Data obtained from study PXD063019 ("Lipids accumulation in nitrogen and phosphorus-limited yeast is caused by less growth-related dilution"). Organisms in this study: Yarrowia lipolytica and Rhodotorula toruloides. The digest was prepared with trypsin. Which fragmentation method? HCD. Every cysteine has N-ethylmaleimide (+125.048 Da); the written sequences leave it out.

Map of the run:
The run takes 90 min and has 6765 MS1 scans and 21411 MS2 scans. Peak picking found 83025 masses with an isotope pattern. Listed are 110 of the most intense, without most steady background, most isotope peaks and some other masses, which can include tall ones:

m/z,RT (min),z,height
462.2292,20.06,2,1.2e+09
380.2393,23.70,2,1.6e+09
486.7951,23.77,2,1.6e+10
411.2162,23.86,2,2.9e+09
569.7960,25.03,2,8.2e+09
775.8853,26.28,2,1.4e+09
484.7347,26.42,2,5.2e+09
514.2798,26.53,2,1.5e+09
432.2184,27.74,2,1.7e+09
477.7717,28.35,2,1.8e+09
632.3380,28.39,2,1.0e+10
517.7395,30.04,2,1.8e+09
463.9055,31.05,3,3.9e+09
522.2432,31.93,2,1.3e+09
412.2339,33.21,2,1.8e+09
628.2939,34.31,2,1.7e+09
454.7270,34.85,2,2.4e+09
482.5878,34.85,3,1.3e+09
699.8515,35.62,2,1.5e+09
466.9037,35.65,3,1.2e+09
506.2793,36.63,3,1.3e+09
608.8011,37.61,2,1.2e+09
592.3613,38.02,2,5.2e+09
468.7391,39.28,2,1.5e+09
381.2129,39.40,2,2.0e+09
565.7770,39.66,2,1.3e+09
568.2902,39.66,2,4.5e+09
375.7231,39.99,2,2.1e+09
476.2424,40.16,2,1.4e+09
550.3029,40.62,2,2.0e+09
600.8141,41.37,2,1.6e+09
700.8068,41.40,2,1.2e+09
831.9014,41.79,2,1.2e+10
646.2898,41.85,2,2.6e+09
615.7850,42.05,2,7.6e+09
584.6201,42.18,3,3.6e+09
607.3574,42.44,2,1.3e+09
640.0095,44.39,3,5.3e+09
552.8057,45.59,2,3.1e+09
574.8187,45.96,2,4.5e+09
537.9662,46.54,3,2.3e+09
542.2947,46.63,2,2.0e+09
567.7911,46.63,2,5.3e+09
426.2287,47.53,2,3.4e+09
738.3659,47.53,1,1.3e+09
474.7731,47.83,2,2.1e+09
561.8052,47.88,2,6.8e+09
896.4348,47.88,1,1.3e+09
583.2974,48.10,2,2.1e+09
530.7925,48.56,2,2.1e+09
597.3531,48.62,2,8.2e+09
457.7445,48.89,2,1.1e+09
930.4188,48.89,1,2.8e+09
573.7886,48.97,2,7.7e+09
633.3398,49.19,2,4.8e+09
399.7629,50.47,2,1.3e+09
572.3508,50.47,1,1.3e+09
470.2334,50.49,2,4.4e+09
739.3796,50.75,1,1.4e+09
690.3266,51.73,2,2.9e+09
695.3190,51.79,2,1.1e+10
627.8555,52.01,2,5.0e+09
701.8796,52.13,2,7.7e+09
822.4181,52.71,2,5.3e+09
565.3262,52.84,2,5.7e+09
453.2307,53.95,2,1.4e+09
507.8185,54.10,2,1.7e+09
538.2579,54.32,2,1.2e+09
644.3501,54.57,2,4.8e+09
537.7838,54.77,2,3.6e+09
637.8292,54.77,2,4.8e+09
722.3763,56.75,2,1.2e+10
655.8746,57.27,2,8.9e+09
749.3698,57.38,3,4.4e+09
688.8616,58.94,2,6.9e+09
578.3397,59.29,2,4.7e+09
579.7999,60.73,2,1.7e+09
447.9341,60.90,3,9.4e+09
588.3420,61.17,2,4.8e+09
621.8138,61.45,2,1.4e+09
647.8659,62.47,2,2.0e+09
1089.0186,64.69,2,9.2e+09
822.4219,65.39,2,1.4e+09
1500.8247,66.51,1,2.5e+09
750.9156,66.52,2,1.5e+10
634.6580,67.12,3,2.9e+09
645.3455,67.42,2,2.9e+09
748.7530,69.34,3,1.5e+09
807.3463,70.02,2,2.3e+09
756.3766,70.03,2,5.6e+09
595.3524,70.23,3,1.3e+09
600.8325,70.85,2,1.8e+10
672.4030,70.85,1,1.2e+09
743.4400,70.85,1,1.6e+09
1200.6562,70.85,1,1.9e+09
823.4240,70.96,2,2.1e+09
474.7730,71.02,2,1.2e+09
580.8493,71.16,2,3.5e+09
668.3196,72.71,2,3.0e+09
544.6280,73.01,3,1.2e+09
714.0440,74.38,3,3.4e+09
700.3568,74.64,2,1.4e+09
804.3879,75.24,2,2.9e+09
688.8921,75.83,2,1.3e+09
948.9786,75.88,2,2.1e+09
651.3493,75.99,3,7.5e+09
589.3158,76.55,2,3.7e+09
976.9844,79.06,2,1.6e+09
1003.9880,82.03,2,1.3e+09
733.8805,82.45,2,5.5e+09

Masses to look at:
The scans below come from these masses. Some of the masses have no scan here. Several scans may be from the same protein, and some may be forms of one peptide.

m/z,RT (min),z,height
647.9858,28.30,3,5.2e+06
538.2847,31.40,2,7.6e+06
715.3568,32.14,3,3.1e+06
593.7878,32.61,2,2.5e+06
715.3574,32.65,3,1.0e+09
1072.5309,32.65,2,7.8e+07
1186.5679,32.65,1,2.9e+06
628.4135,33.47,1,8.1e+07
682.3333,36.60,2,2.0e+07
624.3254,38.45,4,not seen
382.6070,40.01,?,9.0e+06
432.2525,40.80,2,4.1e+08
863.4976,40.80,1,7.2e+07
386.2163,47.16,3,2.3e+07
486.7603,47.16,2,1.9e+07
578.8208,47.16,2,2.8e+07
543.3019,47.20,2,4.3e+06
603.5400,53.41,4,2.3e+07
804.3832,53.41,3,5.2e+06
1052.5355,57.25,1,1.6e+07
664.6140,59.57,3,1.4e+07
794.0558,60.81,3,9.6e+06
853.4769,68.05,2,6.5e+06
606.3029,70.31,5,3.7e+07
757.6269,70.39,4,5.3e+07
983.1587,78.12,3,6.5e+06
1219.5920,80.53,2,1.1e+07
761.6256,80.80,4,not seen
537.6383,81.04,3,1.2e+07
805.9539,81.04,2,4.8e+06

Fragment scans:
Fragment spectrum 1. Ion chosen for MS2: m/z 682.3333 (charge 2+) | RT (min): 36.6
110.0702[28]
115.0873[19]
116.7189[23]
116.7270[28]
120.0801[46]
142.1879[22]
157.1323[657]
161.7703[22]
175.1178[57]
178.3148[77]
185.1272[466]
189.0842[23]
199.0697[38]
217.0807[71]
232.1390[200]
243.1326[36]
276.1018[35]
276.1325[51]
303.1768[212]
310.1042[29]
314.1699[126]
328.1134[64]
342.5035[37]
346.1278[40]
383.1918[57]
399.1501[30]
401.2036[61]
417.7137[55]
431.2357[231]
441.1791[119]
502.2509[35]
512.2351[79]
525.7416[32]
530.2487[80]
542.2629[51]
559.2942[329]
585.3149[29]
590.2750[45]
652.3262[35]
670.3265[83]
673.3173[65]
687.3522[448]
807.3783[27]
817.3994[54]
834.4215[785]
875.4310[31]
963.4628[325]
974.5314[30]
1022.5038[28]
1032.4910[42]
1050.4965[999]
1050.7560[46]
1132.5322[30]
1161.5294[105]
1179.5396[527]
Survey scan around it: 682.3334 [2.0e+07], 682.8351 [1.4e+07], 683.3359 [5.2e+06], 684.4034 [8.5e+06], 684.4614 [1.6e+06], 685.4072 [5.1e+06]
Ranking: {"ALESQ[+0.9840]FQQQAGR": "secure, 99%"}
Matched peaks: y9+ (1050.4965) | y7+ (834.4215) | a2+ (157.1323) | y10+ (1179.5396) | b2+ (185.1272) | y6+ (687.3522) | y5+ (559.2942) | y8+ (963.4628) | y4+ (431.2357) | y3+ (303.1768) | y2+ (232.1390) | b3+ (314.1699) | y10-H2O+ (1161.5294) | y6-NH3+ (670.3265) | b5+ (530.2487) | b5-H2O+ (512.2351) | internal ES (217.0807) | b4+ (401.2036) | y1+ (175.1178) | b4-H2O+ (383.1918) | y7++ (417.7137) | y7-NH3+ (817.3994) | internal FQ (276.1325) | y5-NH3+ (542.2629) | Imm-F (120.0801) | y10++ (590.2750) | y9-H2O+ (1032.4910) | internal ES-H2O (199.0697) | internal LE (243.1326) | a5+ (502.2509) | b10+ (1132.5322)

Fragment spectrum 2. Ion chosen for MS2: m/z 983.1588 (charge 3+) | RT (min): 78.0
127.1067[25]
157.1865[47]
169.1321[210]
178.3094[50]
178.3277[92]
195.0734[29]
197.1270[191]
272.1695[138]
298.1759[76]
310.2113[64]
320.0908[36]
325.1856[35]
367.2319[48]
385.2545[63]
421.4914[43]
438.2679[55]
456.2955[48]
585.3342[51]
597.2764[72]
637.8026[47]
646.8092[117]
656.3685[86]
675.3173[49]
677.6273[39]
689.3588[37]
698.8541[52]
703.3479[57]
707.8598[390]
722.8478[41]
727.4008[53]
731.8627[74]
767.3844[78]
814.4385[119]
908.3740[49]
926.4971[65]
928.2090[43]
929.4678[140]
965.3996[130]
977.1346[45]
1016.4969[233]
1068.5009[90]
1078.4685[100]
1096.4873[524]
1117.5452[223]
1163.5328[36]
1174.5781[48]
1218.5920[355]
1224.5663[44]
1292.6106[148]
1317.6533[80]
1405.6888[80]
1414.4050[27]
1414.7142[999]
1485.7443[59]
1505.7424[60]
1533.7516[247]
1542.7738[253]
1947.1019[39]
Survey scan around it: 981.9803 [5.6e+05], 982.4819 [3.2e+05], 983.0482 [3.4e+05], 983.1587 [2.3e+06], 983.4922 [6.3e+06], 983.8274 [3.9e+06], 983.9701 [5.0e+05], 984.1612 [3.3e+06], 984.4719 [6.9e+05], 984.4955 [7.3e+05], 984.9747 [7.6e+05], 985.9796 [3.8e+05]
Ranking: {"EDAHDGTISGLPVLGAPVTTSDSAAEALPR": "secure, 99%"}
Matched peaks: y14+ (1414.7142) | b11+ (1096.4873) | y14++ (707.8598) | y12+ (1218.5920) | y16+ (1542.7738) | b16+ (1533.7516) | y10+ (1016.4969) | y11+ (1117.5452) | internal PV-CO (169.1321) | internal PV (197.1270) | b13+ (1292.6106) | y9+ (929.4678) | y2+ (272.1695) | b10-H2O+ (965.3996) | y8+ (814.4385) | b13++ (646.8092) | b11-H2O+ (1078.4685) | y6+ (656.3685) | b14+ (1405.6888) | y13+ (1317.6533) | b16++ (767.3844) | internal PVT (298.1759) | b15++ (731.8627) | b12++ (597.2764) | y19++ (926.4971) | internal LPV (310.2113) | y3+ (385.2545) | y15+ (1485.7443) | b14++ (703.3479) | internal PVLGA (438.2679) | y7+ (727.4008) | y14-H2O++ (698.8541) | y5+ (585.3342) | b9-H2O+ (908.3740) | y4+ (456.2955) | internal GLPV (367.2319) | b13-H2O++ (637.8026) | b15-H2O++ (722.8478) | internal GAPV (325.1856)

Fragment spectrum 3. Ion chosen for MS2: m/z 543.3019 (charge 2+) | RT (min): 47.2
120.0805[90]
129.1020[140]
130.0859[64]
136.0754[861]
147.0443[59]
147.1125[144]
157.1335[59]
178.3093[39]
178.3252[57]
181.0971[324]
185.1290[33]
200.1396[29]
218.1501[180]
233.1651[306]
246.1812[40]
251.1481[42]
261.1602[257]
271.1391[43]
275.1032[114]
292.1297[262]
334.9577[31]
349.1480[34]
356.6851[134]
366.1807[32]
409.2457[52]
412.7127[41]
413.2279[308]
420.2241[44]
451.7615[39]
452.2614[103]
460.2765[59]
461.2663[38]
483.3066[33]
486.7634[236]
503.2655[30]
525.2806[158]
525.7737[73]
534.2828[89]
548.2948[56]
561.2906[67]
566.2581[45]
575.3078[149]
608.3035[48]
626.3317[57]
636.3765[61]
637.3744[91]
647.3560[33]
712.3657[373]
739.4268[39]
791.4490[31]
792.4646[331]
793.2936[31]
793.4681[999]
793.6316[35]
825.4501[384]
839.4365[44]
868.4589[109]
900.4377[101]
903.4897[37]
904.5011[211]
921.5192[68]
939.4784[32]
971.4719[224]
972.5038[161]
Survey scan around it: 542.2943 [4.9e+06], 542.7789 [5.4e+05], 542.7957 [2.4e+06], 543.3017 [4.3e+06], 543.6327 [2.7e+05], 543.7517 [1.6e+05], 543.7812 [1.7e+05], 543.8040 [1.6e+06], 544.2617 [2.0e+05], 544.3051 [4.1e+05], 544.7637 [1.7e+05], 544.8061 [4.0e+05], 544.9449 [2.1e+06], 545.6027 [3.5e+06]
Ranking: {"IFIHDIEAK": "secure, 99%"}
Matched peaks: y7+ (825.4501) | y6+ (712.3657) | y7++ (413.2279) | a2+ (233.1651) | b2+ (261.1602) | y8++ (486.7634) | y2+ (218.1501) | y8+ (972.5038) | y5+ (575.3078) | y1+ (147.1125) | y1-H2O+ (129.1020) | y6++ (356.6851) | b7+ (868.4589) | Imm-F (120.0805) | y1-NH3+ (130.0859) | y4+ (460.2765) | b5+ (626.3317) | internal IHD (366.1807) | y2-H2O+ (200.1396)

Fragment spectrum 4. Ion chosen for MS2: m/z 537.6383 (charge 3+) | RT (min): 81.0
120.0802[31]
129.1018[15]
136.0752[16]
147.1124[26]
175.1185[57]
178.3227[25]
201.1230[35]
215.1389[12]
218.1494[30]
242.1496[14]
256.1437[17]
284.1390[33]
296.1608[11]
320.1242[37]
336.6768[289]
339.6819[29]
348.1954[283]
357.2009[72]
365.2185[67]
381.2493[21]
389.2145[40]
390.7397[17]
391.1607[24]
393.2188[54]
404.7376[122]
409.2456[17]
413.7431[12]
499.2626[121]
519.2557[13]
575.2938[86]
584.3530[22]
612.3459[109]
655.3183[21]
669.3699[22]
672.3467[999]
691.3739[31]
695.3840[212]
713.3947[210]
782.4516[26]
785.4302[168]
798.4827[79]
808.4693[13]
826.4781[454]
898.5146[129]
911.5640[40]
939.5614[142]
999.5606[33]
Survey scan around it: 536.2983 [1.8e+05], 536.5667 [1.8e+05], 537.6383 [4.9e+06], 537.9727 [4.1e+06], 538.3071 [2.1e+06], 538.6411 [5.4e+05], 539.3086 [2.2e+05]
Ranking: {"RDLNITILPWVDR": "secure, 99%"}
Matched peaks: y5+ (672.3467) | b7+ (826.4781) | y5++ (336.6768) | b6-H2O++ (348.1954) | b6-H2O+ (695.3840) | b6+ (713.3947) | y6+ (785.4302) | b8+ (939.5614) | y7+ (898.5146) | b7-H2O++ (404.7376) | b4+ (499.2626) | b5+ (612.3459) | y4+ (575.2938) | a7+ (798.4827) | b6++ (357.2009) | y1+ (175.1185) | y6++ (393.2188) | a8+ (911.5640) | y3+ (389.2145) | internal PW (284.1390) | y8+ (999.5606) | a5+ (584.3530) | y5-NH3+ (655.3183) | internal PW-CO (256.1437) | b7-H2O+ (808.4693) | b7++ (413.7431) | internal IT (215.1389)

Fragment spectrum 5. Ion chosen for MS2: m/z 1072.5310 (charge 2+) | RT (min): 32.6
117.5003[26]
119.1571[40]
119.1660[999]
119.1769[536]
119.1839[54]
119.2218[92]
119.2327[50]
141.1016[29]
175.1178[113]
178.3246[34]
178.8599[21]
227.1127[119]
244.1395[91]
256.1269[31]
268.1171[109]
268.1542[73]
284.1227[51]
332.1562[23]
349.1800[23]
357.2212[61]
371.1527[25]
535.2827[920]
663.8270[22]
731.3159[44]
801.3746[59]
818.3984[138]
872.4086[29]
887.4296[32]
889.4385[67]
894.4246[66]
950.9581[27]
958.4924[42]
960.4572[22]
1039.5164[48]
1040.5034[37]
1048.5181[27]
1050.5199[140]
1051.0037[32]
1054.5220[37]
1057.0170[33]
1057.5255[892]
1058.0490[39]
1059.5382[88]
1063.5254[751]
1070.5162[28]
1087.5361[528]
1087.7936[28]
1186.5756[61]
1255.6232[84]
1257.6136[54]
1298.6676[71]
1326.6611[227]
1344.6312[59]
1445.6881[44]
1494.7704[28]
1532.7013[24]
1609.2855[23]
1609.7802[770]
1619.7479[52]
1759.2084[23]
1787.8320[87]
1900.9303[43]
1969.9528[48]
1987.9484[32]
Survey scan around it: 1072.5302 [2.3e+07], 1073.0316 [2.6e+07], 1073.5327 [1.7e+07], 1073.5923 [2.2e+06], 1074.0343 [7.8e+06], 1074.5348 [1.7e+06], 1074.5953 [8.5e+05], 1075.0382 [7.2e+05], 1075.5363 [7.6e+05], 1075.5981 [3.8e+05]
Ranking: {"SRLPASSTSAEPAAPADSVSSR": "secure, 99%"}
Matched peaks: y5+ (535.2827) | y11+ (1057.5255) | b17+ (1609.7802) | precursor-H2O++ (1063.5254) | b11+ (1087.5361) | b14+ (1326.6611) | y8+ (818.3984) | b2-NH3+ (227.1127) | y1+ (175.1178) | b2+ (244.1395) | a11+ (1059.5382) | y19+ (1787.8320) | b13+ (1255.6232) | a14+ (1298.6676) | y9+ (889.4385) | y19++ (894.4246) | b3+ (357.2212) | y12+ (1186.5756) | y14+ (1344.6312) | y8-NH3+ (801.3746) | y13+ (1257.6136) | y17+ (1619.7479) | internal PAD (284.1227) | y11-H2O+ (1039.5164) | b21+ (1969.9528) | y15+ (1445.6881) | y20+ (1900.9303) | b10+ (958.4924) | y11-NH3+ (1040.5034) | internal PAS (256.1269) | y9-NH3+ (872.4086) | b11-NH3+ (1070.5162) | b16+ (1494.7704) | y20++ (950.9581) | internal PADS (371.1527) | y16+ (1532.7013) | y3+ (349.1800) | y3-NH3+ (332.1562) | b14++ (663.8270) | y10+ (960.4572)

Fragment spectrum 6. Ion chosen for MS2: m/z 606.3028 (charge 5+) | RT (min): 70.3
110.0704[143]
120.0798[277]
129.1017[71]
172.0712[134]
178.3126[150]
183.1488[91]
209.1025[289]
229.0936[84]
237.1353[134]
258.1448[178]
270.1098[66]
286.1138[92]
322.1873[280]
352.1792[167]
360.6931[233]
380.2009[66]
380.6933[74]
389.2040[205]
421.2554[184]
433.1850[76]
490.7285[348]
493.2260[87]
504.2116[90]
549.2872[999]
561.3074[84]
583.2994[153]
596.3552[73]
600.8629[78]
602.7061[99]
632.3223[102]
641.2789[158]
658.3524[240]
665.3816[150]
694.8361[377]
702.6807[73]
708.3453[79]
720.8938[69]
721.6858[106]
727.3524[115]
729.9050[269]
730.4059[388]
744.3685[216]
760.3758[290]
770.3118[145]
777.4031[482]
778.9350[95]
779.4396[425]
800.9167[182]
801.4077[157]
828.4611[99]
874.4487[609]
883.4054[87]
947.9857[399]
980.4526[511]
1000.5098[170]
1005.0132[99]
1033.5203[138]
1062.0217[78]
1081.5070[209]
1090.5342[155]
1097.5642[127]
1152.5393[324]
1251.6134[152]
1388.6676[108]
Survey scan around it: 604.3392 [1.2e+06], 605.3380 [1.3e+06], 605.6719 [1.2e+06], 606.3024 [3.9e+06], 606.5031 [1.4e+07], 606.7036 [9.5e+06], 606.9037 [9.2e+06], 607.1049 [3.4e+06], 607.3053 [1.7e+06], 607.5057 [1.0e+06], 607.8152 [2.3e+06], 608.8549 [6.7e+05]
Ranking: {"AHIVQNGGAGGGNFFLVHVATPLEHCEK": "secure, 99%"}
Matched peaks: y14++ (874.4487) | y7+ (980.4526) | b8+ (777.4031) | y15++ (947.9857) | y11++ (694.8361) | y7++ (490.7285) | y9+ (1152.5393) | b8-NH3+ (760.3758) | b2+ (209.1025) | b3+ (322.1873) | Imm-F (120.0798) | b7++ (360.6931) | y12++ (744.3685) | y8+ (1081.5070) | b8++ (389.2040) | b4+ (421.2554) | y13++ (800.9167) | y2-H2O+ (258.1448) | b7-NH3++ (352.1792) | y4+ (641.2789) | y19++ (1090.5342) | y14+++ (583.2994) | y10+ (1251.6134) | y5+ (770.3118) | Imm-H (110.0704) | y17++ (1033.5203) | internal NG (172.0712) | internal VH (237.1353) | y19+++ (727.3524) | y11+ (1388.6676) | y15+++ (632.3223) | precursor-H2O^5 (602.7061) | y16++ (1005.0132) | internal GGGN (286.1138) | y3+ (504.2116) | y6+ (883.4054) | internal NGG (229.0936) | y18+++ (708.3453) | y18++ (1062.0217) | b8-NH3++ (380.6933) | y1-H2O+ (129.1017) | b8-H2O++ (380.2009)

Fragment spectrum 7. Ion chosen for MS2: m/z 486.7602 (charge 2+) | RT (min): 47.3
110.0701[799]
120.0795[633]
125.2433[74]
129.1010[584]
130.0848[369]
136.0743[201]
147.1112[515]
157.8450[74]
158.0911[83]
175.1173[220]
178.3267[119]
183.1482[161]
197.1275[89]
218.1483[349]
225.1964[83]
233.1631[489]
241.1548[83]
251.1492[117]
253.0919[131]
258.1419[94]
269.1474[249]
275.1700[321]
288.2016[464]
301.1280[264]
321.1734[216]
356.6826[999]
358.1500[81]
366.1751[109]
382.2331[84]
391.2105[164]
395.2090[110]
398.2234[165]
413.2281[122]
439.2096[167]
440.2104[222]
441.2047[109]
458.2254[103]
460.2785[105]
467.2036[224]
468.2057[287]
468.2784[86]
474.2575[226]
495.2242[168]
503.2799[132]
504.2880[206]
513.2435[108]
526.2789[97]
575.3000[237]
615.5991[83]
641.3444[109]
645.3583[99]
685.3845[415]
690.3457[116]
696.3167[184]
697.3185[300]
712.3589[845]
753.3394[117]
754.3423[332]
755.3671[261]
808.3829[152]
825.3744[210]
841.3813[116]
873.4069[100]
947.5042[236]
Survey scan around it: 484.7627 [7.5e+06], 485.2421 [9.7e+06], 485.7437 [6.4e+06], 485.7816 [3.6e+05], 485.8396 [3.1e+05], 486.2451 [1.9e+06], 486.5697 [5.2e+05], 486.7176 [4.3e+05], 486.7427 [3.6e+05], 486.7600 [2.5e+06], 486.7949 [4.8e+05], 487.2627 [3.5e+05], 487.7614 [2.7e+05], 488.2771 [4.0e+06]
Against scan 3, the neutral mass is about 113.08 Da lighter. Recurring here: scan 3's y1+, y2+, y4+, y5+, y6+, y6++ and y7++. Moved by the same mass: scan 3's b5+ to 513.2435 (b4+ here), b7+ to 755.3671 (b6+ here).
Ranking: {"FIHDIEAK": "secure, 99%"}
Matched peaks: y6++ (356.6826) | y6+ (712.3589) | Imm-H (110.0701) | Imm-F (120.0795) | y1-H2O+ (129.1010) | y1+ (147.1112) | a2+ (233.1631) | y1-NH3+ (130.0848) | y2+ (218.1483) | b6+ (755.3671) | y5+ (575.3000) | internal HD (253.0919) | y7++ (413.2281) | internal IH (251.1492) | internal IHD (366.1751) | b4+ (513.2435) | y4+ (460.2785)

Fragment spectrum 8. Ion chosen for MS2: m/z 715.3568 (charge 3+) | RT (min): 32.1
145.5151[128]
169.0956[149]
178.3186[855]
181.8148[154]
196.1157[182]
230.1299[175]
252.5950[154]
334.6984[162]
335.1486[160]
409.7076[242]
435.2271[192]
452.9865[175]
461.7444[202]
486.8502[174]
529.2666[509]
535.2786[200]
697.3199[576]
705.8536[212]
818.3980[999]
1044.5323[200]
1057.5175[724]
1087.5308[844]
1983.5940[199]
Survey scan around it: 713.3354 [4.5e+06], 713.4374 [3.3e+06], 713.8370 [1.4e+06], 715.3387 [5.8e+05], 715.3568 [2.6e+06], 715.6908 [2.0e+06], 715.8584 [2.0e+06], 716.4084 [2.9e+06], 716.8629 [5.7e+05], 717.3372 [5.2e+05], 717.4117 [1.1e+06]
Same neutral mass as scan 5, in a different charge state and at about the same time. The peaks in common include scan 5's b11+, y5+, y8+ and y11+.
Ranking: {"SRLPASSTSAEPAAPADSVSSR": "uncertain, 60%", "none of these": "uncertain, 40%"}
Matched peaks: y8+ (818.3980) | b11+ (1087.5308) | y11+ (1057.5175) | y11++ (529.2666) | y8++ (409.7076) | y5+ (535.2786) | b9-H2O++ (435.2271) | internal PA (169.0956)

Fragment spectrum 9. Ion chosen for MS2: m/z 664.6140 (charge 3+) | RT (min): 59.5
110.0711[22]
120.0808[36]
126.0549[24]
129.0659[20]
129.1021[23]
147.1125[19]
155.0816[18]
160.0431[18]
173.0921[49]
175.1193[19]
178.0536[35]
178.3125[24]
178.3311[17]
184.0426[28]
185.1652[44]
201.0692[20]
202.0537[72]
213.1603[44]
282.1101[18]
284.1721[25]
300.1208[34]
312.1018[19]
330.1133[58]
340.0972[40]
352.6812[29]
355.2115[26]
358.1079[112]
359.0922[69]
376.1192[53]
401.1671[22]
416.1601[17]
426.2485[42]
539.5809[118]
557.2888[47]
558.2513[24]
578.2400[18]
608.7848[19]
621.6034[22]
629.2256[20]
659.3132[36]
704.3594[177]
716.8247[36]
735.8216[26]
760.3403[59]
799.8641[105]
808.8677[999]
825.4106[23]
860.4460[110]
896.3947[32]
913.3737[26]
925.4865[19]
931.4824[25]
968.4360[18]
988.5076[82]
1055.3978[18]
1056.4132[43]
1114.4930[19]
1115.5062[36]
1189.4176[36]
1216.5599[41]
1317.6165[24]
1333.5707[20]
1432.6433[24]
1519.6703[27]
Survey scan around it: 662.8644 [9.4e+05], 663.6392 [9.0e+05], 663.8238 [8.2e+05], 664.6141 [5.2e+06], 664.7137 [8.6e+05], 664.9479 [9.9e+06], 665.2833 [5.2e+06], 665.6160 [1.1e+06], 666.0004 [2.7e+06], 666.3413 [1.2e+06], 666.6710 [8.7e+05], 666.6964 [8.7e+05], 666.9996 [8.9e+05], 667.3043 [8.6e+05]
Ranking: no confident match

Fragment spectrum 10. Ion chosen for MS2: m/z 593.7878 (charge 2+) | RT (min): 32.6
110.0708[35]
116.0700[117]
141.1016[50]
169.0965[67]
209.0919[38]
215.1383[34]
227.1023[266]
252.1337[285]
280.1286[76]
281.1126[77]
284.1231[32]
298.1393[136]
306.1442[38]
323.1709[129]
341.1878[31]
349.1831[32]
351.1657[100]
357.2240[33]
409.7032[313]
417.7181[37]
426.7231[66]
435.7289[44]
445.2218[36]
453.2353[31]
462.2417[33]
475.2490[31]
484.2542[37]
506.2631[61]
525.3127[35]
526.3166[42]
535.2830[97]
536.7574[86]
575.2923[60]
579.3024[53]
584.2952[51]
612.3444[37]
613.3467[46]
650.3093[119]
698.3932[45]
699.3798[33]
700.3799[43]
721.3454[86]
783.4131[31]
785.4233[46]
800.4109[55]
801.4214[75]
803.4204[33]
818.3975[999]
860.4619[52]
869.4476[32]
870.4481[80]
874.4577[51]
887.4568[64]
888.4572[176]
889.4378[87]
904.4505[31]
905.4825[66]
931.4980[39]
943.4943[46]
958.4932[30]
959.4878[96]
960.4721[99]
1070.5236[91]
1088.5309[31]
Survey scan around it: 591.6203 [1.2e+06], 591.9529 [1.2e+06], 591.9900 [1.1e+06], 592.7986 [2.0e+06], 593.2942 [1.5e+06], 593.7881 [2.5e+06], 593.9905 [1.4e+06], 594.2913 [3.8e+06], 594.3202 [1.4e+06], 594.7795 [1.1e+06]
Against scan 5, this peptide measures about 957.49 Da lighter. The peaks in common include that scan's y3+, y5+, y8+, y9+ and y10+. Moved by the same mass: scan 5's b13+ to 298.1393 (b3+ here).
Ranking: {"EPAAPADSVSSR": "secure, 99%"}
Matched peaks: y8+ (818.3975) | y8++ (409.7032) | b2+ (227.1023) | b3+ (298.1393) | y6+ (650.3093) | b4-H2O+ (351.1657) | y10+ (960.4721) | y5+ (535.2830) | y9+ (889.4378) | y7+ (721.3454) | b3-H2O+ (280.1286) | internal PA (169.0965) | internal PA-CO (141.1016) | b2-H2O+ (209.0919) | y9++ (445.2218) | y3+ (349.1831) | internal PAD (284.1231)

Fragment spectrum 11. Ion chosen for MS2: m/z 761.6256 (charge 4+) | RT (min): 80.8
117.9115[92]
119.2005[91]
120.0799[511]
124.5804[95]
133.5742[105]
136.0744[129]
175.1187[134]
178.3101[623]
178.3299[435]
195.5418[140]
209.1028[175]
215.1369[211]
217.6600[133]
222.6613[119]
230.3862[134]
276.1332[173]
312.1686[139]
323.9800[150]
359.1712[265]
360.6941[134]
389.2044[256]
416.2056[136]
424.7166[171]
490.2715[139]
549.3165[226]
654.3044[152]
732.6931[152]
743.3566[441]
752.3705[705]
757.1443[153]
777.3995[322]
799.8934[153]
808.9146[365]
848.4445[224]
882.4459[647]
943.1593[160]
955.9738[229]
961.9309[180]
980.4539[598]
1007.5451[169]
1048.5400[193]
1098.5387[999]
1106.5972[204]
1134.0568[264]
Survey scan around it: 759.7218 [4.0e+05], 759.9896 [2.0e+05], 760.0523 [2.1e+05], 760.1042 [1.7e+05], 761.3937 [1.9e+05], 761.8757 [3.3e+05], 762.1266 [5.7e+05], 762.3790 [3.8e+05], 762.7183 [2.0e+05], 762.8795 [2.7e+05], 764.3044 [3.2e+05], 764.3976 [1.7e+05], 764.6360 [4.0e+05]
Ranking: {"AHIVQNGGAGGGNFFLVH[+15.9949]VATPLEHCEK": "outside chance, 35%", "none of these": "favoured, 65%"}
Matched peaks: y19++ (1098.5387) | y12++ (752.3705) | y14++ (882.4459) | y7+ (980.4539) | Imm-F (120.0799) | y12-H2O++ (743.3566) | y13++ (808.9146) | b8+ (777.3995) | y20++ (1134.0568) | b8++ (389.2044) | y15++ (955.9738) | b5+ (549.3165) | b9+ (848.4445) | b2+ (209.1028) | b9++ (424.7166) | y13-H2O++ (799.8934) | y19+++ (732.6931) | b9-NH3++ (416.2056) | b7++ (360.6941)

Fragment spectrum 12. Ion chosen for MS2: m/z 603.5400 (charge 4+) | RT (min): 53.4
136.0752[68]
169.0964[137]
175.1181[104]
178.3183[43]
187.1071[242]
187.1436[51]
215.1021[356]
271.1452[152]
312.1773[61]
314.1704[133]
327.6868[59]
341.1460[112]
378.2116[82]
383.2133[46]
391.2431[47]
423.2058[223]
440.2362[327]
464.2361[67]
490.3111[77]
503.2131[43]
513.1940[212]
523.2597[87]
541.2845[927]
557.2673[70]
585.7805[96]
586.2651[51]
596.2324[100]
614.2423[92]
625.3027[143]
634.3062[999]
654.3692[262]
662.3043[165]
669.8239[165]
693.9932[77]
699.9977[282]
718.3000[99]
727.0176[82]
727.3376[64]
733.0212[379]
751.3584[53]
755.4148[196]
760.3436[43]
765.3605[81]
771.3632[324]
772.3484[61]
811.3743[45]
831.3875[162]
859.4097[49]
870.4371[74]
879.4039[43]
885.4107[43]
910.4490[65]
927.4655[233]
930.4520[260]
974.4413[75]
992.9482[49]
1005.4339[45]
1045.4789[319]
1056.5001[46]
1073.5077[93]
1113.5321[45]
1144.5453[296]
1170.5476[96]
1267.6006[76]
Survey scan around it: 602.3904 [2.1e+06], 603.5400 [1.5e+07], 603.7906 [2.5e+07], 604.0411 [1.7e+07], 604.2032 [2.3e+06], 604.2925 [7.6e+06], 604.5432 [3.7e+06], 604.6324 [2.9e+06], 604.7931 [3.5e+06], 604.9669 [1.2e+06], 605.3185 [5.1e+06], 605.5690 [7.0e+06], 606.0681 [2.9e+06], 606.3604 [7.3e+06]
Ranking: {"VDVLNTHMYAPGGEGDTITGAHR": "secure, 99%"}
Matched peaks: y13++ (634.3062) | y5+ (541.2845) | y21+++ (733.0212) | b2+ (215.1021) | y4+ (440.2362) | b15++ (771.3632) | b10+ (1144.5453) | y20+++ (699.9977) | y6+ (654.3692) | a2+ (187.1071) | y9+ (927.4655) | y13+++ (423.2058) | internal PGGEGD (513.1940) | y7+ (755.4148) | y14++ (669.8239) | y19+++ (662.3043) | y5++ (271.1452) | y13-H2O++ (625.3027) | internal AP (169.0964) | b3+ (314.1704) | internal PGGE (341.1460) | y1+ (175.1181) | y12++ (585.7805) | y12+ (1170.5476) | b9+ (1073.5077) | y7++ (378.2116) | y13+ (1267.6006) | y8+ (870.4371) | y11++ (557.2673) | Imm-Y (136.0752) | y9++ (464.2361) | b8+ (910.4490) | y2+ (312.1773) | y6++ (327.6868) | y15++ (751.3584) | y19++ (992.9482) | y3+ (383.2133) | y10+ (1056.5001) | y11+ (1113.5321) | y17++ (885.4107) | b17++ (879.4039)

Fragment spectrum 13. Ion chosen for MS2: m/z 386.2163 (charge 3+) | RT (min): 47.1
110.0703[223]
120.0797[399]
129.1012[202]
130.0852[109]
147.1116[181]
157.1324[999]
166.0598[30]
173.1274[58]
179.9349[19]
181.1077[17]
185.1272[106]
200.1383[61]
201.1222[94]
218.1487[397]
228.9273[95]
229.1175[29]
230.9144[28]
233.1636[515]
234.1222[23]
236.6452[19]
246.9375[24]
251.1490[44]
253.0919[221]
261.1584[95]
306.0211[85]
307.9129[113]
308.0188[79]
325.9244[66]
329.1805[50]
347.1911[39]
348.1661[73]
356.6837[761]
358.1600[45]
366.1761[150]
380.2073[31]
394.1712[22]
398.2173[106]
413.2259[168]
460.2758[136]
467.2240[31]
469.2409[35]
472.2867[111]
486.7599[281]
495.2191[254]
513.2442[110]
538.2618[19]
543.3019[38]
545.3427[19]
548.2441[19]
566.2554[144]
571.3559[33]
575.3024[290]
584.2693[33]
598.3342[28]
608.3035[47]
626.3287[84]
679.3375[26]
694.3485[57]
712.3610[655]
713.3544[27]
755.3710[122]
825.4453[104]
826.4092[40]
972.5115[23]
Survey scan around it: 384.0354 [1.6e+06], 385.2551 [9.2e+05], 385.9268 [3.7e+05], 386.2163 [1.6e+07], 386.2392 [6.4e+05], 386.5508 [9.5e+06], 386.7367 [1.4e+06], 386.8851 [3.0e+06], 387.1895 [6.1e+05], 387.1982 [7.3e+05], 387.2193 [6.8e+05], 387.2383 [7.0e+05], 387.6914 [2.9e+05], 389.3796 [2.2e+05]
Relative to scan 3, the neutral mass is about 71.04 Da heavier. The peaks in common include scan 3's y4+, y5+, y6+, y6++, y7+, y7++, y8+ and y8++.
Ranking: {"AIFIHDIEAK": "secure, 99%"}
Matched peaks: a2+ (157.1324) | y6++ (356.6837) | y6+ (712.3610) | internal IF-CO (233.1636) | Imm-F (120.0797) | y2+ (218.1487) | y5+ (575.3024) | y8++ (486.7599) | internal HDIE (495.2191) | Imm-H (110.0703) | internal HD (253.0919) | y1-H2O+ (129.1012) | y1+ (147.1116) | y7++ (413.2259) | internal IHD (366.1761) | y4+ (460.2758) | internal FIHD (513.2442) | y1-NH3+ (130.0852) | b2+ (185.1272) | internal FIH (398.2173) | y7+ (825.4453) | internal IF (261.1584) | y2-NH3+ (201.1222) | y2-H2O+ (200.1383) | y6-H2O+ (694.3485) | y3-H2O+ (329.1805) | internal DIE (358.1600) | internal IH (251.1490) | y3+ (347.1911) | y9++ (543.3019) | internal DI (229.1175) | y8+ (972.5115)

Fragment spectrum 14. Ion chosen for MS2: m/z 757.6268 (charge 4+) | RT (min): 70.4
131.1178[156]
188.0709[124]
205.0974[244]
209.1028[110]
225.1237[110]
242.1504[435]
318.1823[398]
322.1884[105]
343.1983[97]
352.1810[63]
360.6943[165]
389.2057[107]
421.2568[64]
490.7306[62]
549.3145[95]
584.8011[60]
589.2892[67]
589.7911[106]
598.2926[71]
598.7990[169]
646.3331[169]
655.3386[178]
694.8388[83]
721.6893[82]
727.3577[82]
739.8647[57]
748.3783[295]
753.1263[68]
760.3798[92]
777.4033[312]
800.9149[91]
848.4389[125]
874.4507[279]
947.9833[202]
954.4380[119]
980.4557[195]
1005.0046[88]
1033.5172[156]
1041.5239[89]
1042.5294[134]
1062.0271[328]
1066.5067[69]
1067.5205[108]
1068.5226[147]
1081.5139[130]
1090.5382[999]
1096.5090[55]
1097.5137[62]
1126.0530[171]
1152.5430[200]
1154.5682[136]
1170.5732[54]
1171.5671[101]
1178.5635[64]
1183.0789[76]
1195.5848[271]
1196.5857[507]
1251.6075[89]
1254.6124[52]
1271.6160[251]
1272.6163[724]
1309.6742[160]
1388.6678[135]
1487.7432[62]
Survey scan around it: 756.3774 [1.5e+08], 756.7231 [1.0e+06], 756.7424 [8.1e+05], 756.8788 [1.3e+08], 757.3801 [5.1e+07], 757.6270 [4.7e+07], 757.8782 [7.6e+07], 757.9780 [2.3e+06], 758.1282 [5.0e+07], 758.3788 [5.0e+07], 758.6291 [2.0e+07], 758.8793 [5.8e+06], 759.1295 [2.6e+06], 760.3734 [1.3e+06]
The same neutral mass as scan 6, in a different charge state and at about the same time. Shared peaks include scan 6's y13++, y14++, y15++, y16++, y17++, y18++, y19++ and y19+++.
Ranking: {"AHIVQNGGAGGGNFFLVHVATPLEHCEK": "secure, 99%"}
Matched peaks: y19++ (1090.5382) | y18++ (1062.0271) | b8+ (777.4033) | y14++ (874.4507) | y15++ (947.9833) | y9+ (1152.5430) | y7+ (980.4557) | y20++ (1126.0530) | b6-NH3+ (646.3331) | b7++ (360.6943) | y17++ (1033.5172) | y21++ (1154.5682) | y11+ (1388.6678) | b9+ (848.4389) | b2+ (209.1028) | b8++ (389.2057) | b3+ (322.1884) | b5+ (549.3145) | b8-NH3+ (760.3798) | y13++ (800.9149) | y10+ (1251.6075) | y16++ (1005.0046) | y11++ (694.8388) | y19+++ (727.3577) | y22++ (1183.0789) | precursor-H2O++++ (753.1263) | b4+ (421.2568) | b7-NH3++ (352.1810) | y12+ (1487.7432) | y7++ (490.7306)

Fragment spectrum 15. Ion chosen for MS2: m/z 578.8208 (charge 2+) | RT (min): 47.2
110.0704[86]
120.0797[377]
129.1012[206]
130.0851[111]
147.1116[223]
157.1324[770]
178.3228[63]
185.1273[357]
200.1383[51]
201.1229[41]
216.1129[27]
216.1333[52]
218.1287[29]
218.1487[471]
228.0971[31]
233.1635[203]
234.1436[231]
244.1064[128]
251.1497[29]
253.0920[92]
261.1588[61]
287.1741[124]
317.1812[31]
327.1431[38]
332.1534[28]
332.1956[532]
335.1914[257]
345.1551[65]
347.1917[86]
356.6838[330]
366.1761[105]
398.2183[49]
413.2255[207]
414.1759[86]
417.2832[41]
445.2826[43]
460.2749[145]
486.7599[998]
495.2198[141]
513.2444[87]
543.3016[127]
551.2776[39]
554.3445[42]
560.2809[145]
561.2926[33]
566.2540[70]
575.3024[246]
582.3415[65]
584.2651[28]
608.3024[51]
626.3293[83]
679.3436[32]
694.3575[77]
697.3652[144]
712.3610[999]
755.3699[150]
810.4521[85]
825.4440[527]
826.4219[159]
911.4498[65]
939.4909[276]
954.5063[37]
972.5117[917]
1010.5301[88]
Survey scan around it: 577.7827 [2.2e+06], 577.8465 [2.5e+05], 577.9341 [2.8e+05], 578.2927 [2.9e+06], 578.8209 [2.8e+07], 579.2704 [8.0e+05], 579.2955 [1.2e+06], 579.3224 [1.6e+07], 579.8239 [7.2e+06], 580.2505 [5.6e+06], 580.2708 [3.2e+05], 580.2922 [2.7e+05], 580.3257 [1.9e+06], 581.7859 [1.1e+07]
Same neutral mass as scan 13, in a different charge state and at about the same time. Shared peaks include that scan's y5+, y6+, y6++, y7+, y7++, y8+, y8++ and y9++.
Ranking: {"AIFIHDIEAK": "secure, 99%"}
Matched peaks: y6+ (712.3610) | y8++ (486.7599) | y8+ (972.5117) | a2+ (157.1324) | b3+ (332.1956) | y7+ (825.4440) | y2+ (218.1487) | Imm-F (120.0797) | b2+ (185.1273) | y6++ (356.6838) | b8+ (939.4909) | y5+ (575.3024) | y1+ (147.1116) | y7++ (413.2255) | y1-H2O+ (129.1012) | internal IF-CO (233.1635) | y4+ (460.2749) | b6+ (697.3652) | internal HDIE (495.2198) | y9++ (543.3016) | y1-NH3+ (130.0851) | internal IHD (366.1761) | internal HD (253.0920) | b9+ (1010.5301) | internal FIHD (513.2444) | y3+ (347.1917) | Imm-H (110.0704) | b7+ (810.4521) | b5+ (582.3415) | internal IF (261.1588) | y2-H2O+ (200.1383) | internal FIH (398.2183) | b4+ (445.2826) | a5+ (554.3445) | y2-NH3+ (201.1229) | a4+ (417.2832) | y8-H2O+ (954.5063) | internal IH (251.1497)

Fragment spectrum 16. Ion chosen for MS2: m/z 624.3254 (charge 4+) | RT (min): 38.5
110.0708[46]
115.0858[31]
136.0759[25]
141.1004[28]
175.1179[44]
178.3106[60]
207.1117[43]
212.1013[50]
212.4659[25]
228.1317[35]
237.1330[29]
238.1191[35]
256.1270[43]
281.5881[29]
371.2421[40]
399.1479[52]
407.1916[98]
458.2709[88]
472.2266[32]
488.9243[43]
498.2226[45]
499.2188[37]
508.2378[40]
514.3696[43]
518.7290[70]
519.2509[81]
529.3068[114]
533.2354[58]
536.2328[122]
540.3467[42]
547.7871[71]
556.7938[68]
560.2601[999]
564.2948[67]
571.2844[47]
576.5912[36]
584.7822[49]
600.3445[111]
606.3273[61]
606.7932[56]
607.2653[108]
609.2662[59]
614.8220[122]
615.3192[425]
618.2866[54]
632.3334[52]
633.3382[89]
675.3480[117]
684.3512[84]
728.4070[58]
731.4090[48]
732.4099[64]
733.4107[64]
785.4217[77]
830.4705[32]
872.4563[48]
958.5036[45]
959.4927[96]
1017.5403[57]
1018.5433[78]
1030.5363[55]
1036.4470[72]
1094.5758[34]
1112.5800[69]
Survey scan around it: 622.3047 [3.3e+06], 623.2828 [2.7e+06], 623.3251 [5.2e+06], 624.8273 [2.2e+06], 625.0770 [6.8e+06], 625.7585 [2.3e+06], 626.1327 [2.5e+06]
Ranking: {"HVLPHSPSVGTPGTPASSGQAASPVR": "secure, 99%"}
Matched peaks: y13++ (614.8220) | b14-H2O++ (675.3480) | y5+ (529.3068) | y6+ (600.3445) | y10+ (959.4927) | y4+ (458.2709) | b14++ (684.3512) | y8+ (785.4217) | b11-H2O++ (547.7871) | b11+ (1112.5800) | b11++ (556.7938) | y12++ (564.2948) | y7+ (728.4070) | y11+ (1030.5363) | y9+ (872.4563) | Imm-H (110.0708) | y1+ (175.1179) | internal GTP (256.1270) | b15+++ (488.9243) | y3+ (371.2421) | internal GTP-H2O (238.1191) | b11-H2O+ (1094.5758) | b2+ (237.1330)

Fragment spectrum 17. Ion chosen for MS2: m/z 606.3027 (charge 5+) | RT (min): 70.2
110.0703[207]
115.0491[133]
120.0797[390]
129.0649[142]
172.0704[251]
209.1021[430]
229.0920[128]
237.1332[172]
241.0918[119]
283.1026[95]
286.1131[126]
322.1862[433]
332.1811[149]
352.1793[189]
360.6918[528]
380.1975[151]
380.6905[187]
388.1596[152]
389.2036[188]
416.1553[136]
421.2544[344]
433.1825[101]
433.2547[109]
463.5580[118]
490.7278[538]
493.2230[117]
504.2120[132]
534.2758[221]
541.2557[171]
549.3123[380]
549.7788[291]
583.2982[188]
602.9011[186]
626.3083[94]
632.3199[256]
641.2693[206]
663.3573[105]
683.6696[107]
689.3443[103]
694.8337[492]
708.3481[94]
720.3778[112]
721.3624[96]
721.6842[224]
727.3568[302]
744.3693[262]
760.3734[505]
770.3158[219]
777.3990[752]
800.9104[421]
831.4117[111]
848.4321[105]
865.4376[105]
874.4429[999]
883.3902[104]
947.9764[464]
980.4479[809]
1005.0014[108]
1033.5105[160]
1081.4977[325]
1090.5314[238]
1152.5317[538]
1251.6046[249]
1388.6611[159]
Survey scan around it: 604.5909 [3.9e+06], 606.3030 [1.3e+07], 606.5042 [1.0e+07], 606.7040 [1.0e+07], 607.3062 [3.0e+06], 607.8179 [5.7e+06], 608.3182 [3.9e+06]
The same precursor as scan 6 and at about the same time. Recurring here: scan 6's y14+++, y15++, y15+++, y16++, y17++, y18+++, y19++ and y19+++.
Ranking: {"AHIVQNGGAGGGNFFLVHVATPLEHCEK": "secure, 99%"}
Matched peaks: y14++ (874.4429) | y7+ (980.4479) | b8+ (777.3990) | y7++ (490.7278) | y9+ (1152.5317) | b7++ (360.6918) | b8-NH3+ (760.3734) | y11++ (694.8337) | y15++ (947.9764) | b3+ (322.1862) | b2+ (209.1021) | y13++ (800.9104) | Imm-F (120.0797) | b5+ (549.3123) | b4+ (421.2544) | y8+ (1081.4977) | y19+++ (727.3568) | y12++ (744.3693) | y15+++ (632.3199) | internal NG (172.0704) | y10+ (1251.6046) | y19++ (1090.5314) | y13+++ (534.2758) | y5+ (770.3158) | Imm-H (110.0703) | y4+ (641.2693) | b7-NH3++ (352.1793) | b8++ (389.2036) | y14+++ (583.2982) | b8-NH3++ (380.6905) | precursor-NH3^5 (602.9011) | internal VH (237.1332) | y8++ (541.2557) | y17++ (1033.5105) | y11+ (1388.6611) | b8-H2O++ (380.1975) | b6++ (332.1811) | internal GA (129.0649) | internal GG (115.0491) | y3+ (504.2120) | internal NGG (229.0920) | internal GGGN (286.1131) | y11+++ (463.5580) | b7+ (720.3778) | b9-NH3+ (831.4117) | y16++ (1005.0014) | b6+ (663.3573) | b9+ (848.4321) | y14-H2O++ (865.4376) | y6+ (883.3902) | y17+++ (689.3443) | y10++ (626.3083) | y18+++ (708.3481)

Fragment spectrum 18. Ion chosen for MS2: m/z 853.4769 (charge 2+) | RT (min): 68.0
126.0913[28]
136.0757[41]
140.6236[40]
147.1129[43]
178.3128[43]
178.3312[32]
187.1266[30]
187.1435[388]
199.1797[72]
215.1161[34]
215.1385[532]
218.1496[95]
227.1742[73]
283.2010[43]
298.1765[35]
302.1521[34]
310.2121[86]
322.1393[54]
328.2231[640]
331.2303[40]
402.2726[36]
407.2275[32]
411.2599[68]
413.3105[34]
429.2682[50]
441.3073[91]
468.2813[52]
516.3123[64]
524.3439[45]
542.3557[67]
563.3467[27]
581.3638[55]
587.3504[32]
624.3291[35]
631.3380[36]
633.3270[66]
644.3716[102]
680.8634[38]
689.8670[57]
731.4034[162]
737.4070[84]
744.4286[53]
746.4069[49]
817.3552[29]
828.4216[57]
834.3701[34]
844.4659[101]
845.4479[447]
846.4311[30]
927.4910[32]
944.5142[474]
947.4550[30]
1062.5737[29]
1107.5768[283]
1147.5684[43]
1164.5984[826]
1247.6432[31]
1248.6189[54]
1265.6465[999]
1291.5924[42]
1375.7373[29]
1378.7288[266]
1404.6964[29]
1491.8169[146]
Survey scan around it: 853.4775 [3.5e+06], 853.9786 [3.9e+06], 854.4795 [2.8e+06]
Ranking: {"TILLTGYVNSGANAIAK": "secure, 99%"}
Matched peaks: y13+ (1265.6465) | y12+ (1164.5984) | b3+ (328.2231) | b2+ (215.1385) | y10+ (944.5142) | y9+ (845.4479) | a2+ (187.1435) | y11+ (1107.5768) | y14+ (1378.7288) | y8+ (731.4034) | y15+ (1491.8169) | y7+ (644.3716) | precursor-H2O++ (844.4659) | y2+ (218.1496) | b4+ (441.3073) | b3-H2O+ (310.2121) | y15-H2O++ (737.4070) | internal IL (227.1742) | internal IL-CO (199.1797) | b5+ (542.3557) | y13++ (633.3270) | y5+ (516.3123) | y9-NH3+ (828.4216) | y14++ (689.8670) | b6-H2O+ (581.3638) | y13-NH3+ (1248.6189) | internal TGY (322.1393) | b7-H2O+ (744.4286) | y15++ (746.4069) | b5-H2O+ (524.3439) | y1+ (147.1129) | y12-NH3+ (1147.5684) | Imm-Y (136.0757) | y3+ (331.2303) | y14-H2O++ (680.8634) | y4+ (402.2726) | y13-H2O++ (624.3291) | a4+ (413.3105) | y6+ (587.3504) | y10-NH3+ (927.4910) | y13-H2O+ (1247.6432) | b10+ (1062.5737)

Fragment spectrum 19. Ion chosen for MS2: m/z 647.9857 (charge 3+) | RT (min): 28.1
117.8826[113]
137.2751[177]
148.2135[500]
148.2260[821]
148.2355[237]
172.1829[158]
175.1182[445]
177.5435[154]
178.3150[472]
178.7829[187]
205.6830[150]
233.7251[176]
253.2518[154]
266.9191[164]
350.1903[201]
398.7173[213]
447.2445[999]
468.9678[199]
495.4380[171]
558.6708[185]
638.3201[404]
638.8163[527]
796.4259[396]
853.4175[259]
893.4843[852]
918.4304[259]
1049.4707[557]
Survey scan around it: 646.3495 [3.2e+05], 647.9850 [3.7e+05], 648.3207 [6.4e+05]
Ranking: {"RASSTAAEGSMPPPPTTQR": "probable, 90%"}
Matched peaks: y8++ (447.2445) | y8+ (893.4843) | b11+ (1049.4707) | y1+ (175.1182) | y7+ (796.4259) | b10+ (918.4304) | y7++ (398.7173) | y6++ (350.1903)

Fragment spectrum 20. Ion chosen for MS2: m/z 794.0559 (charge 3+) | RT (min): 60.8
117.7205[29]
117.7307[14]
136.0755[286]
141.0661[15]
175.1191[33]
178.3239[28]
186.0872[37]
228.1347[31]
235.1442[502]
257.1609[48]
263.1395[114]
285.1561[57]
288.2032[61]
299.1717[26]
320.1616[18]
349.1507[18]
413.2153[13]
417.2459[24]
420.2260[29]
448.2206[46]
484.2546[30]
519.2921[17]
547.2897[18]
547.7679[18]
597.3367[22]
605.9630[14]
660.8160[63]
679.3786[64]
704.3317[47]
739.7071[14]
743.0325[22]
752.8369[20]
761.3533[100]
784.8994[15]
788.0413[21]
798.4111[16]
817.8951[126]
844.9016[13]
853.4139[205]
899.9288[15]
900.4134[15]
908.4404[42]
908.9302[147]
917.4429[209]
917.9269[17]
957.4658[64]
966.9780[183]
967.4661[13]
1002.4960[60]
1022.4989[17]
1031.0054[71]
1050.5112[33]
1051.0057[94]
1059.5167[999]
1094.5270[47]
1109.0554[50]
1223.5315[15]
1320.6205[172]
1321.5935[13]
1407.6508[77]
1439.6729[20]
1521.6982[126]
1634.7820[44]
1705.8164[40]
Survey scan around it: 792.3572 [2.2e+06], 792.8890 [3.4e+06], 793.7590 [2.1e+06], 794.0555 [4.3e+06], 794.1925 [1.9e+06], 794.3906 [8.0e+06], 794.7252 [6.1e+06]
Ranking: {"YVGGAVQAINSPEHYDYVELR": "secure, 99%"}
Matched peaks: y19++ (1059.5167) | a2+ (235.1442) | Imm-Y (136.0755) | y15++ (917.4429) | y14++ (853.4139) | y16++ (966.9780) | y10+ (1320.6205) | y15-NH3++ (908.9302) | y13++ (817.8951) | y12+ (1521.6982) | b2+ (263.1395) | y12++ (761.3533) | y19-NH3++ (1051.0057) | y11+ (1407.6508) | y18++ (1031.0054) | y7+ (957.4658) | y5+ (679.3786) | y10++ (660.8160) | y2+ (288.2032) | y17++ (1002.4960) | internal VGGA (285.1561) | y20++ (1109.0554) | y8+ (1094.5270) | y11++ (704.3317) | b5+ (448.2206) | y13+ (1634.7820) | y15-H2O++ (908.4404) | y14+ (1705.8164) | internal GGA (186.0872) | y19-H2O++ (1050.5112) | y1+ (175.1191) | internal VQ (228.1347) | a5+ (420.2260) | internal AVQ (299.1717) | y3+ (417.2459) | y12-NH3++ (752.8369) | b3+ (320.1616) | y8++ (547.7679) | b6+ (547.2897) | a6+ (519.2921) | y18-NH3++ (1022.4989) | y20+++ (739.7071) | y14-NH3++ (844.9016)

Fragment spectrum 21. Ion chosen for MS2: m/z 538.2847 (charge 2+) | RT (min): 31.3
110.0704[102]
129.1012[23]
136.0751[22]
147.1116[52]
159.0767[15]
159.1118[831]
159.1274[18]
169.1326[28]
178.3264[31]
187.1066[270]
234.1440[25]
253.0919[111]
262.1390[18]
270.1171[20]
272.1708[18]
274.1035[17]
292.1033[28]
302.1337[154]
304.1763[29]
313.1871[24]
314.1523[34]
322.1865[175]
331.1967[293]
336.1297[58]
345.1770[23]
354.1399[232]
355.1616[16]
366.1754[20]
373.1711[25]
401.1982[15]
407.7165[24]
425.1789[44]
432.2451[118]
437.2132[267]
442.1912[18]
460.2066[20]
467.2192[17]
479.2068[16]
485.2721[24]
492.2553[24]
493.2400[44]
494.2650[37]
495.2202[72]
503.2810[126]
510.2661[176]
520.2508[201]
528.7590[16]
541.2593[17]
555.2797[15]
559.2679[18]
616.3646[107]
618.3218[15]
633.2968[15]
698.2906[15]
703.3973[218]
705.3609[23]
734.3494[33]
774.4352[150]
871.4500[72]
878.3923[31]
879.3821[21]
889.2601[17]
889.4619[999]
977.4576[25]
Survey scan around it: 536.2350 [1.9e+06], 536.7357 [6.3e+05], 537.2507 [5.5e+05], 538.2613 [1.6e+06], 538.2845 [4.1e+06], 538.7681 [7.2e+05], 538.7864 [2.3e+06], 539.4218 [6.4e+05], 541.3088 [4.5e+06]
Ranking: {"SVDASLATPSK": "secure, 99%"}
Matched peaks: y9+ (889.4619) | a2+ (159.1118) | y3+ (331.1967) | b2+ (187.1066) | y7+ (703.3973) | b3+ (302.1337) | y8+ (774.4352) | y5+ (503.2810) | y4+ (432.2451) | y6+ (616.3646) | y9-H2O+ (871.4500) | y1+ (147.1116) | y2+ (234.1440) | b4+ (373.1711) | y5-H2O+ (485.2721) | y3-H2O+ (313.1871) | y1-H2O+ (129.1012) | a4+ (345.1770) | b5+ (460.2066) | b5-H2O+ (442.1912) | internal DAS (274.1035) | b4-H2O+ (355.1616) | b6-H2O+ (555.2797) | internal AS (159.0767)

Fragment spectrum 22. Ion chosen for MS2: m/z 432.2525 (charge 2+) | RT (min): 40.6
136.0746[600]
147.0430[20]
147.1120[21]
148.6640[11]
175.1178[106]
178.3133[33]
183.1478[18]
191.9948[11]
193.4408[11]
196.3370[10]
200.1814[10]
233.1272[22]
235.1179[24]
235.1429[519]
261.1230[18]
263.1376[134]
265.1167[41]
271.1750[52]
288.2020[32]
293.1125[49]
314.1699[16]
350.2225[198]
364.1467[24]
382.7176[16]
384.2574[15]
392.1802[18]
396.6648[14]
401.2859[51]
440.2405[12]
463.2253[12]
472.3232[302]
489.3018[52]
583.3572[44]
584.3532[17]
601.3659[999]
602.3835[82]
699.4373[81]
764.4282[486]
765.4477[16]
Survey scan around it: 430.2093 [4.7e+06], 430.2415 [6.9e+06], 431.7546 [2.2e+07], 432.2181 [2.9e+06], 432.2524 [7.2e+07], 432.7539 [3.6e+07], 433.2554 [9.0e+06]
Ranking: {"VYEAIIR": "secure, 99%"}
Matched peaks: y5+ (601.3659) | Imm-Y (136.0746) | a2+ (235.1429) | y6+ (764.4282) | y4+ (472.3232) | b2+ (263.1376) | y1+ (175.1178) | y2-NH3+ (271.1750) | y3+ (401.2859) | internal YE (293.1125) | y5-H2O+ (583.3572) | internal YE-CO (265.1167) | y2+ (288.2020) | internal YEA (364.1467) | b3+ (392.1802) | internal EAI (314.1699) | y6++ (382.7176) | y3-NH3+ (384.2574)

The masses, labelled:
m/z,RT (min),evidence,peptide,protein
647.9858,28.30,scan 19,RASSTAAEGSMPPPPTTQR,BY PROTMAP: gi|472584387|gb|EMS21981.1| transcription regulator [Rhodosporidium toruloides NP11] gi|647395276|emb|CDR36569.1| RHTO0S02e03906g1_1 [Rhodosporidium toruloides] (A0A0K3CJG5)
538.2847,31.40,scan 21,SVDASLATPSK,F-box domain-containing protein (A0A2S9ZYX9)
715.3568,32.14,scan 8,SRLPASSTSAEPAAPADSVSSR (uncertain),"BY PROTMAP: gi|472581914|gb|EMS19622.1| tetratricopeptide repeat containing protein [Rhodosporidium toruloides NP11] gi|647394959|emb|CDR36195.1| RHTO0S01e16336g1_1 [Rhodosporidium toruloides] (A0A0K3CCJ5), if the peptide is right"
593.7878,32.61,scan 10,EPAAPADSVSSR,BY PROTMAP: gi|472581914|gb|EMS19622.1| tetratricopeptide repeat containing protein [Rhodosporidium toruloides NP11] gi|647394959|emb|CDR36195.1| RHTO0S01e16336g1_1 [Rhodosporidium toruloides] (A0A0K3CCJ5)
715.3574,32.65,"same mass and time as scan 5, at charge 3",SRLPASSTSAEPAAPADSVSSR,BY PROTMAP: gi|472581914|gb|EMS19622.1| tetratricopeptide repeat containing protein [Rhodosporidium toruloides NP11] gi|647394959|emb|CDR36195.1| RHTO0S01e16336g1_1 [Rhodosporidium toruloides] (A0A0K3CCJ5)
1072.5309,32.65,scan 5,SRLPASSTSAEPAAPADSVSSR,BY PROTMAP: gi|472581914|gb|EMS19622.1| tetratricopeptide repeat containing protein [Rhodosporidium toruloides NP11] gi|647394959|emb|CDR36195.1| RHTO0S01e16336g1_1 [Rhodosporidium toruloides] (A0A0K3CCJ5)
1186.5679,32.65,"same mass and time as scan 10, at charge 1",EPAAPADSVSSR,BY PROTMAP: gi|472581914|gb|EMS19622.1| tetratricopeptide repeat containing protein [Rhodosporidium toruloides NP11] gi|647394959|emb|CDR36195.1| RHTO0S01e16336g1_1 [Rhodosporidium toruloides] (A0A0K3CCJ5)
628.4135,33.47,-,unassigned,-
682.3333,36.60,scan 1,ALESQ[+0.9840]FQQQAGR,MET3
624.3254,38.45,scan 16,HVLPHSPSVGTPGTPASSGQAASPVR,BY PROTMAP: gi|472584387|gb|EMS21981.1| transcription regulator [Rhodosporidium toruloides NP11] gi|647395276|emb|CDR36569.1| RHTO0S02e03906g1_1 [Rhodosporidium toruloides] (A0A0K3CJG5)
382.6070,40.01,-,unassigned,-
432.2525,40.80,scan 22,VYEAIIR,MET3
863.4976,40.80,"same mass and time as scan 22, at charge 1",VYEAIIR,MET3
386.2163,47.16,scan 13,AIFIHDIEAK,K Homology domain-containing protein (A0A0K3CG51)
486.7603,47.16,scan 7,FIHDIEAK,K Homology domain-containing protein (A0A0K3CG51)
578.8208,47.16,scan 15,AIFIHDIEAK,K Homology domain-containing protein (A0A0K3CG51)
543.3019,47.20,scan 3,IFIHDIEAK,K Homology domain-containing protein (A0A0K3CG51)
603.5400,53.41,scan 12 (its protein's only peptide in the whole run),VDVLNTHMYAPGGEGDTITGAHR,Inositol phosphophingolipids phospholipase C (A0A2T0A507) (rests on one peptide)
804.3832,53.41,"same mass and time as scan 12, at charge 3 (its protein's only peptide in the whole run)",VDVLNTHMYAPGGEGDTITGAHR,Inositol phosphophingolipids phospholipase C (A0A2T0A507) (rests on one peptide)
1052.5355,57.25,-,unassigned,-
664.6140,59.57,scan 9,unassigned,-
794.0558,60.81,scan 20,YVGGAVQAINSPEHYDYVELR,MET3
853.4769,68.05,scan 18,TILLTGYVNSGANAIAK,MET3
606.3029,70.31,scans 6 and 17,AHIVQNGGAGGGNFFLVHVATPLEHCEK,MET3
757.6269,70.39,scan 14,AHIVQNGGAGGGNFFLVHVATPLEHCEK,MET3
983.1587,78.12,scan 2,EDAHDGTISGLPVLGAPVTTSDSAAEALPR,F-box domain-containing protein (A0A2S9ZYX9)
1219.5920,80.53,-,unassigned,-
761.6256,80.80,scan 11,AHIVQNGGAGGGNFFLVH[+15.9949]VATPLEHCEK (only a guess),"MET3, if the peptide is right"
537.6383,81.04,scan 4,RDLNITILPWVDR,K Homology domain-containing protein (A0A0K3CG51)
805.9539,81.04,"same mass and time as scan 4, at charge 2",RDLNITILPWVDR,K Homology domain-containing protein (A0A0K3CG51)

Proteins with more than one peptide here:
- Scans 1, 6, 14, 17, 18, 20 and 22: 5 peptides of Sulfate adenylyltransferase (MET3, A0A061AY81). These scans cover residues 156-176, 244-250, 399-427 and 490-517 of its 579 residues. Scan 11 may belong here too.
- Scans 2 and 21: 2 peptides of F-box domain-containing protein (AAT19DRAFT_10508, A0A2S9ZYX9). These scans cover residues 940-969 and 1127-1137 of its 3017 residues.
- Scans 3, 4, 7, 13 and 15: 4 peptides of K Homology domain-containing protein (FGENESH: predicted gene_6.283, A0A0K3CG51). These scans cover residues 716-725 and 794-806 of its 1158 residues.
- Scans 5 and 10: 2 peptides of BY PROTMAP: gi|472581914|gb|EMS19622.1| tetratricopeptide repeat containing protein [Rhodosporidium toruloides NP11] gi|647394959|emb|CDR36195.1| RHTO0S01e16336g1_1 [Rhodosporidium toruloides] (FGENESH: predicted gene_1.747, A0A0K3CCJ5). These scans cover residues 206-227 of its 345 residues. Scan 8 may belong here too.
- Scans 16 and 19: 2 peptides of BY PROTMAP: gi|472584387|gb|EMS21981.1| transcription regulator [Rhodosporidium toruloides NP11] gi|647395276|emb|CDR36569.1| RHTO0S02e03906g1_1 [Rhodosporidium toruloides] (FGENESH: predicted gene_8.386, A0A0K3CJG5). These scans cover residues 759-784 and 836-854 of its 1079 residues.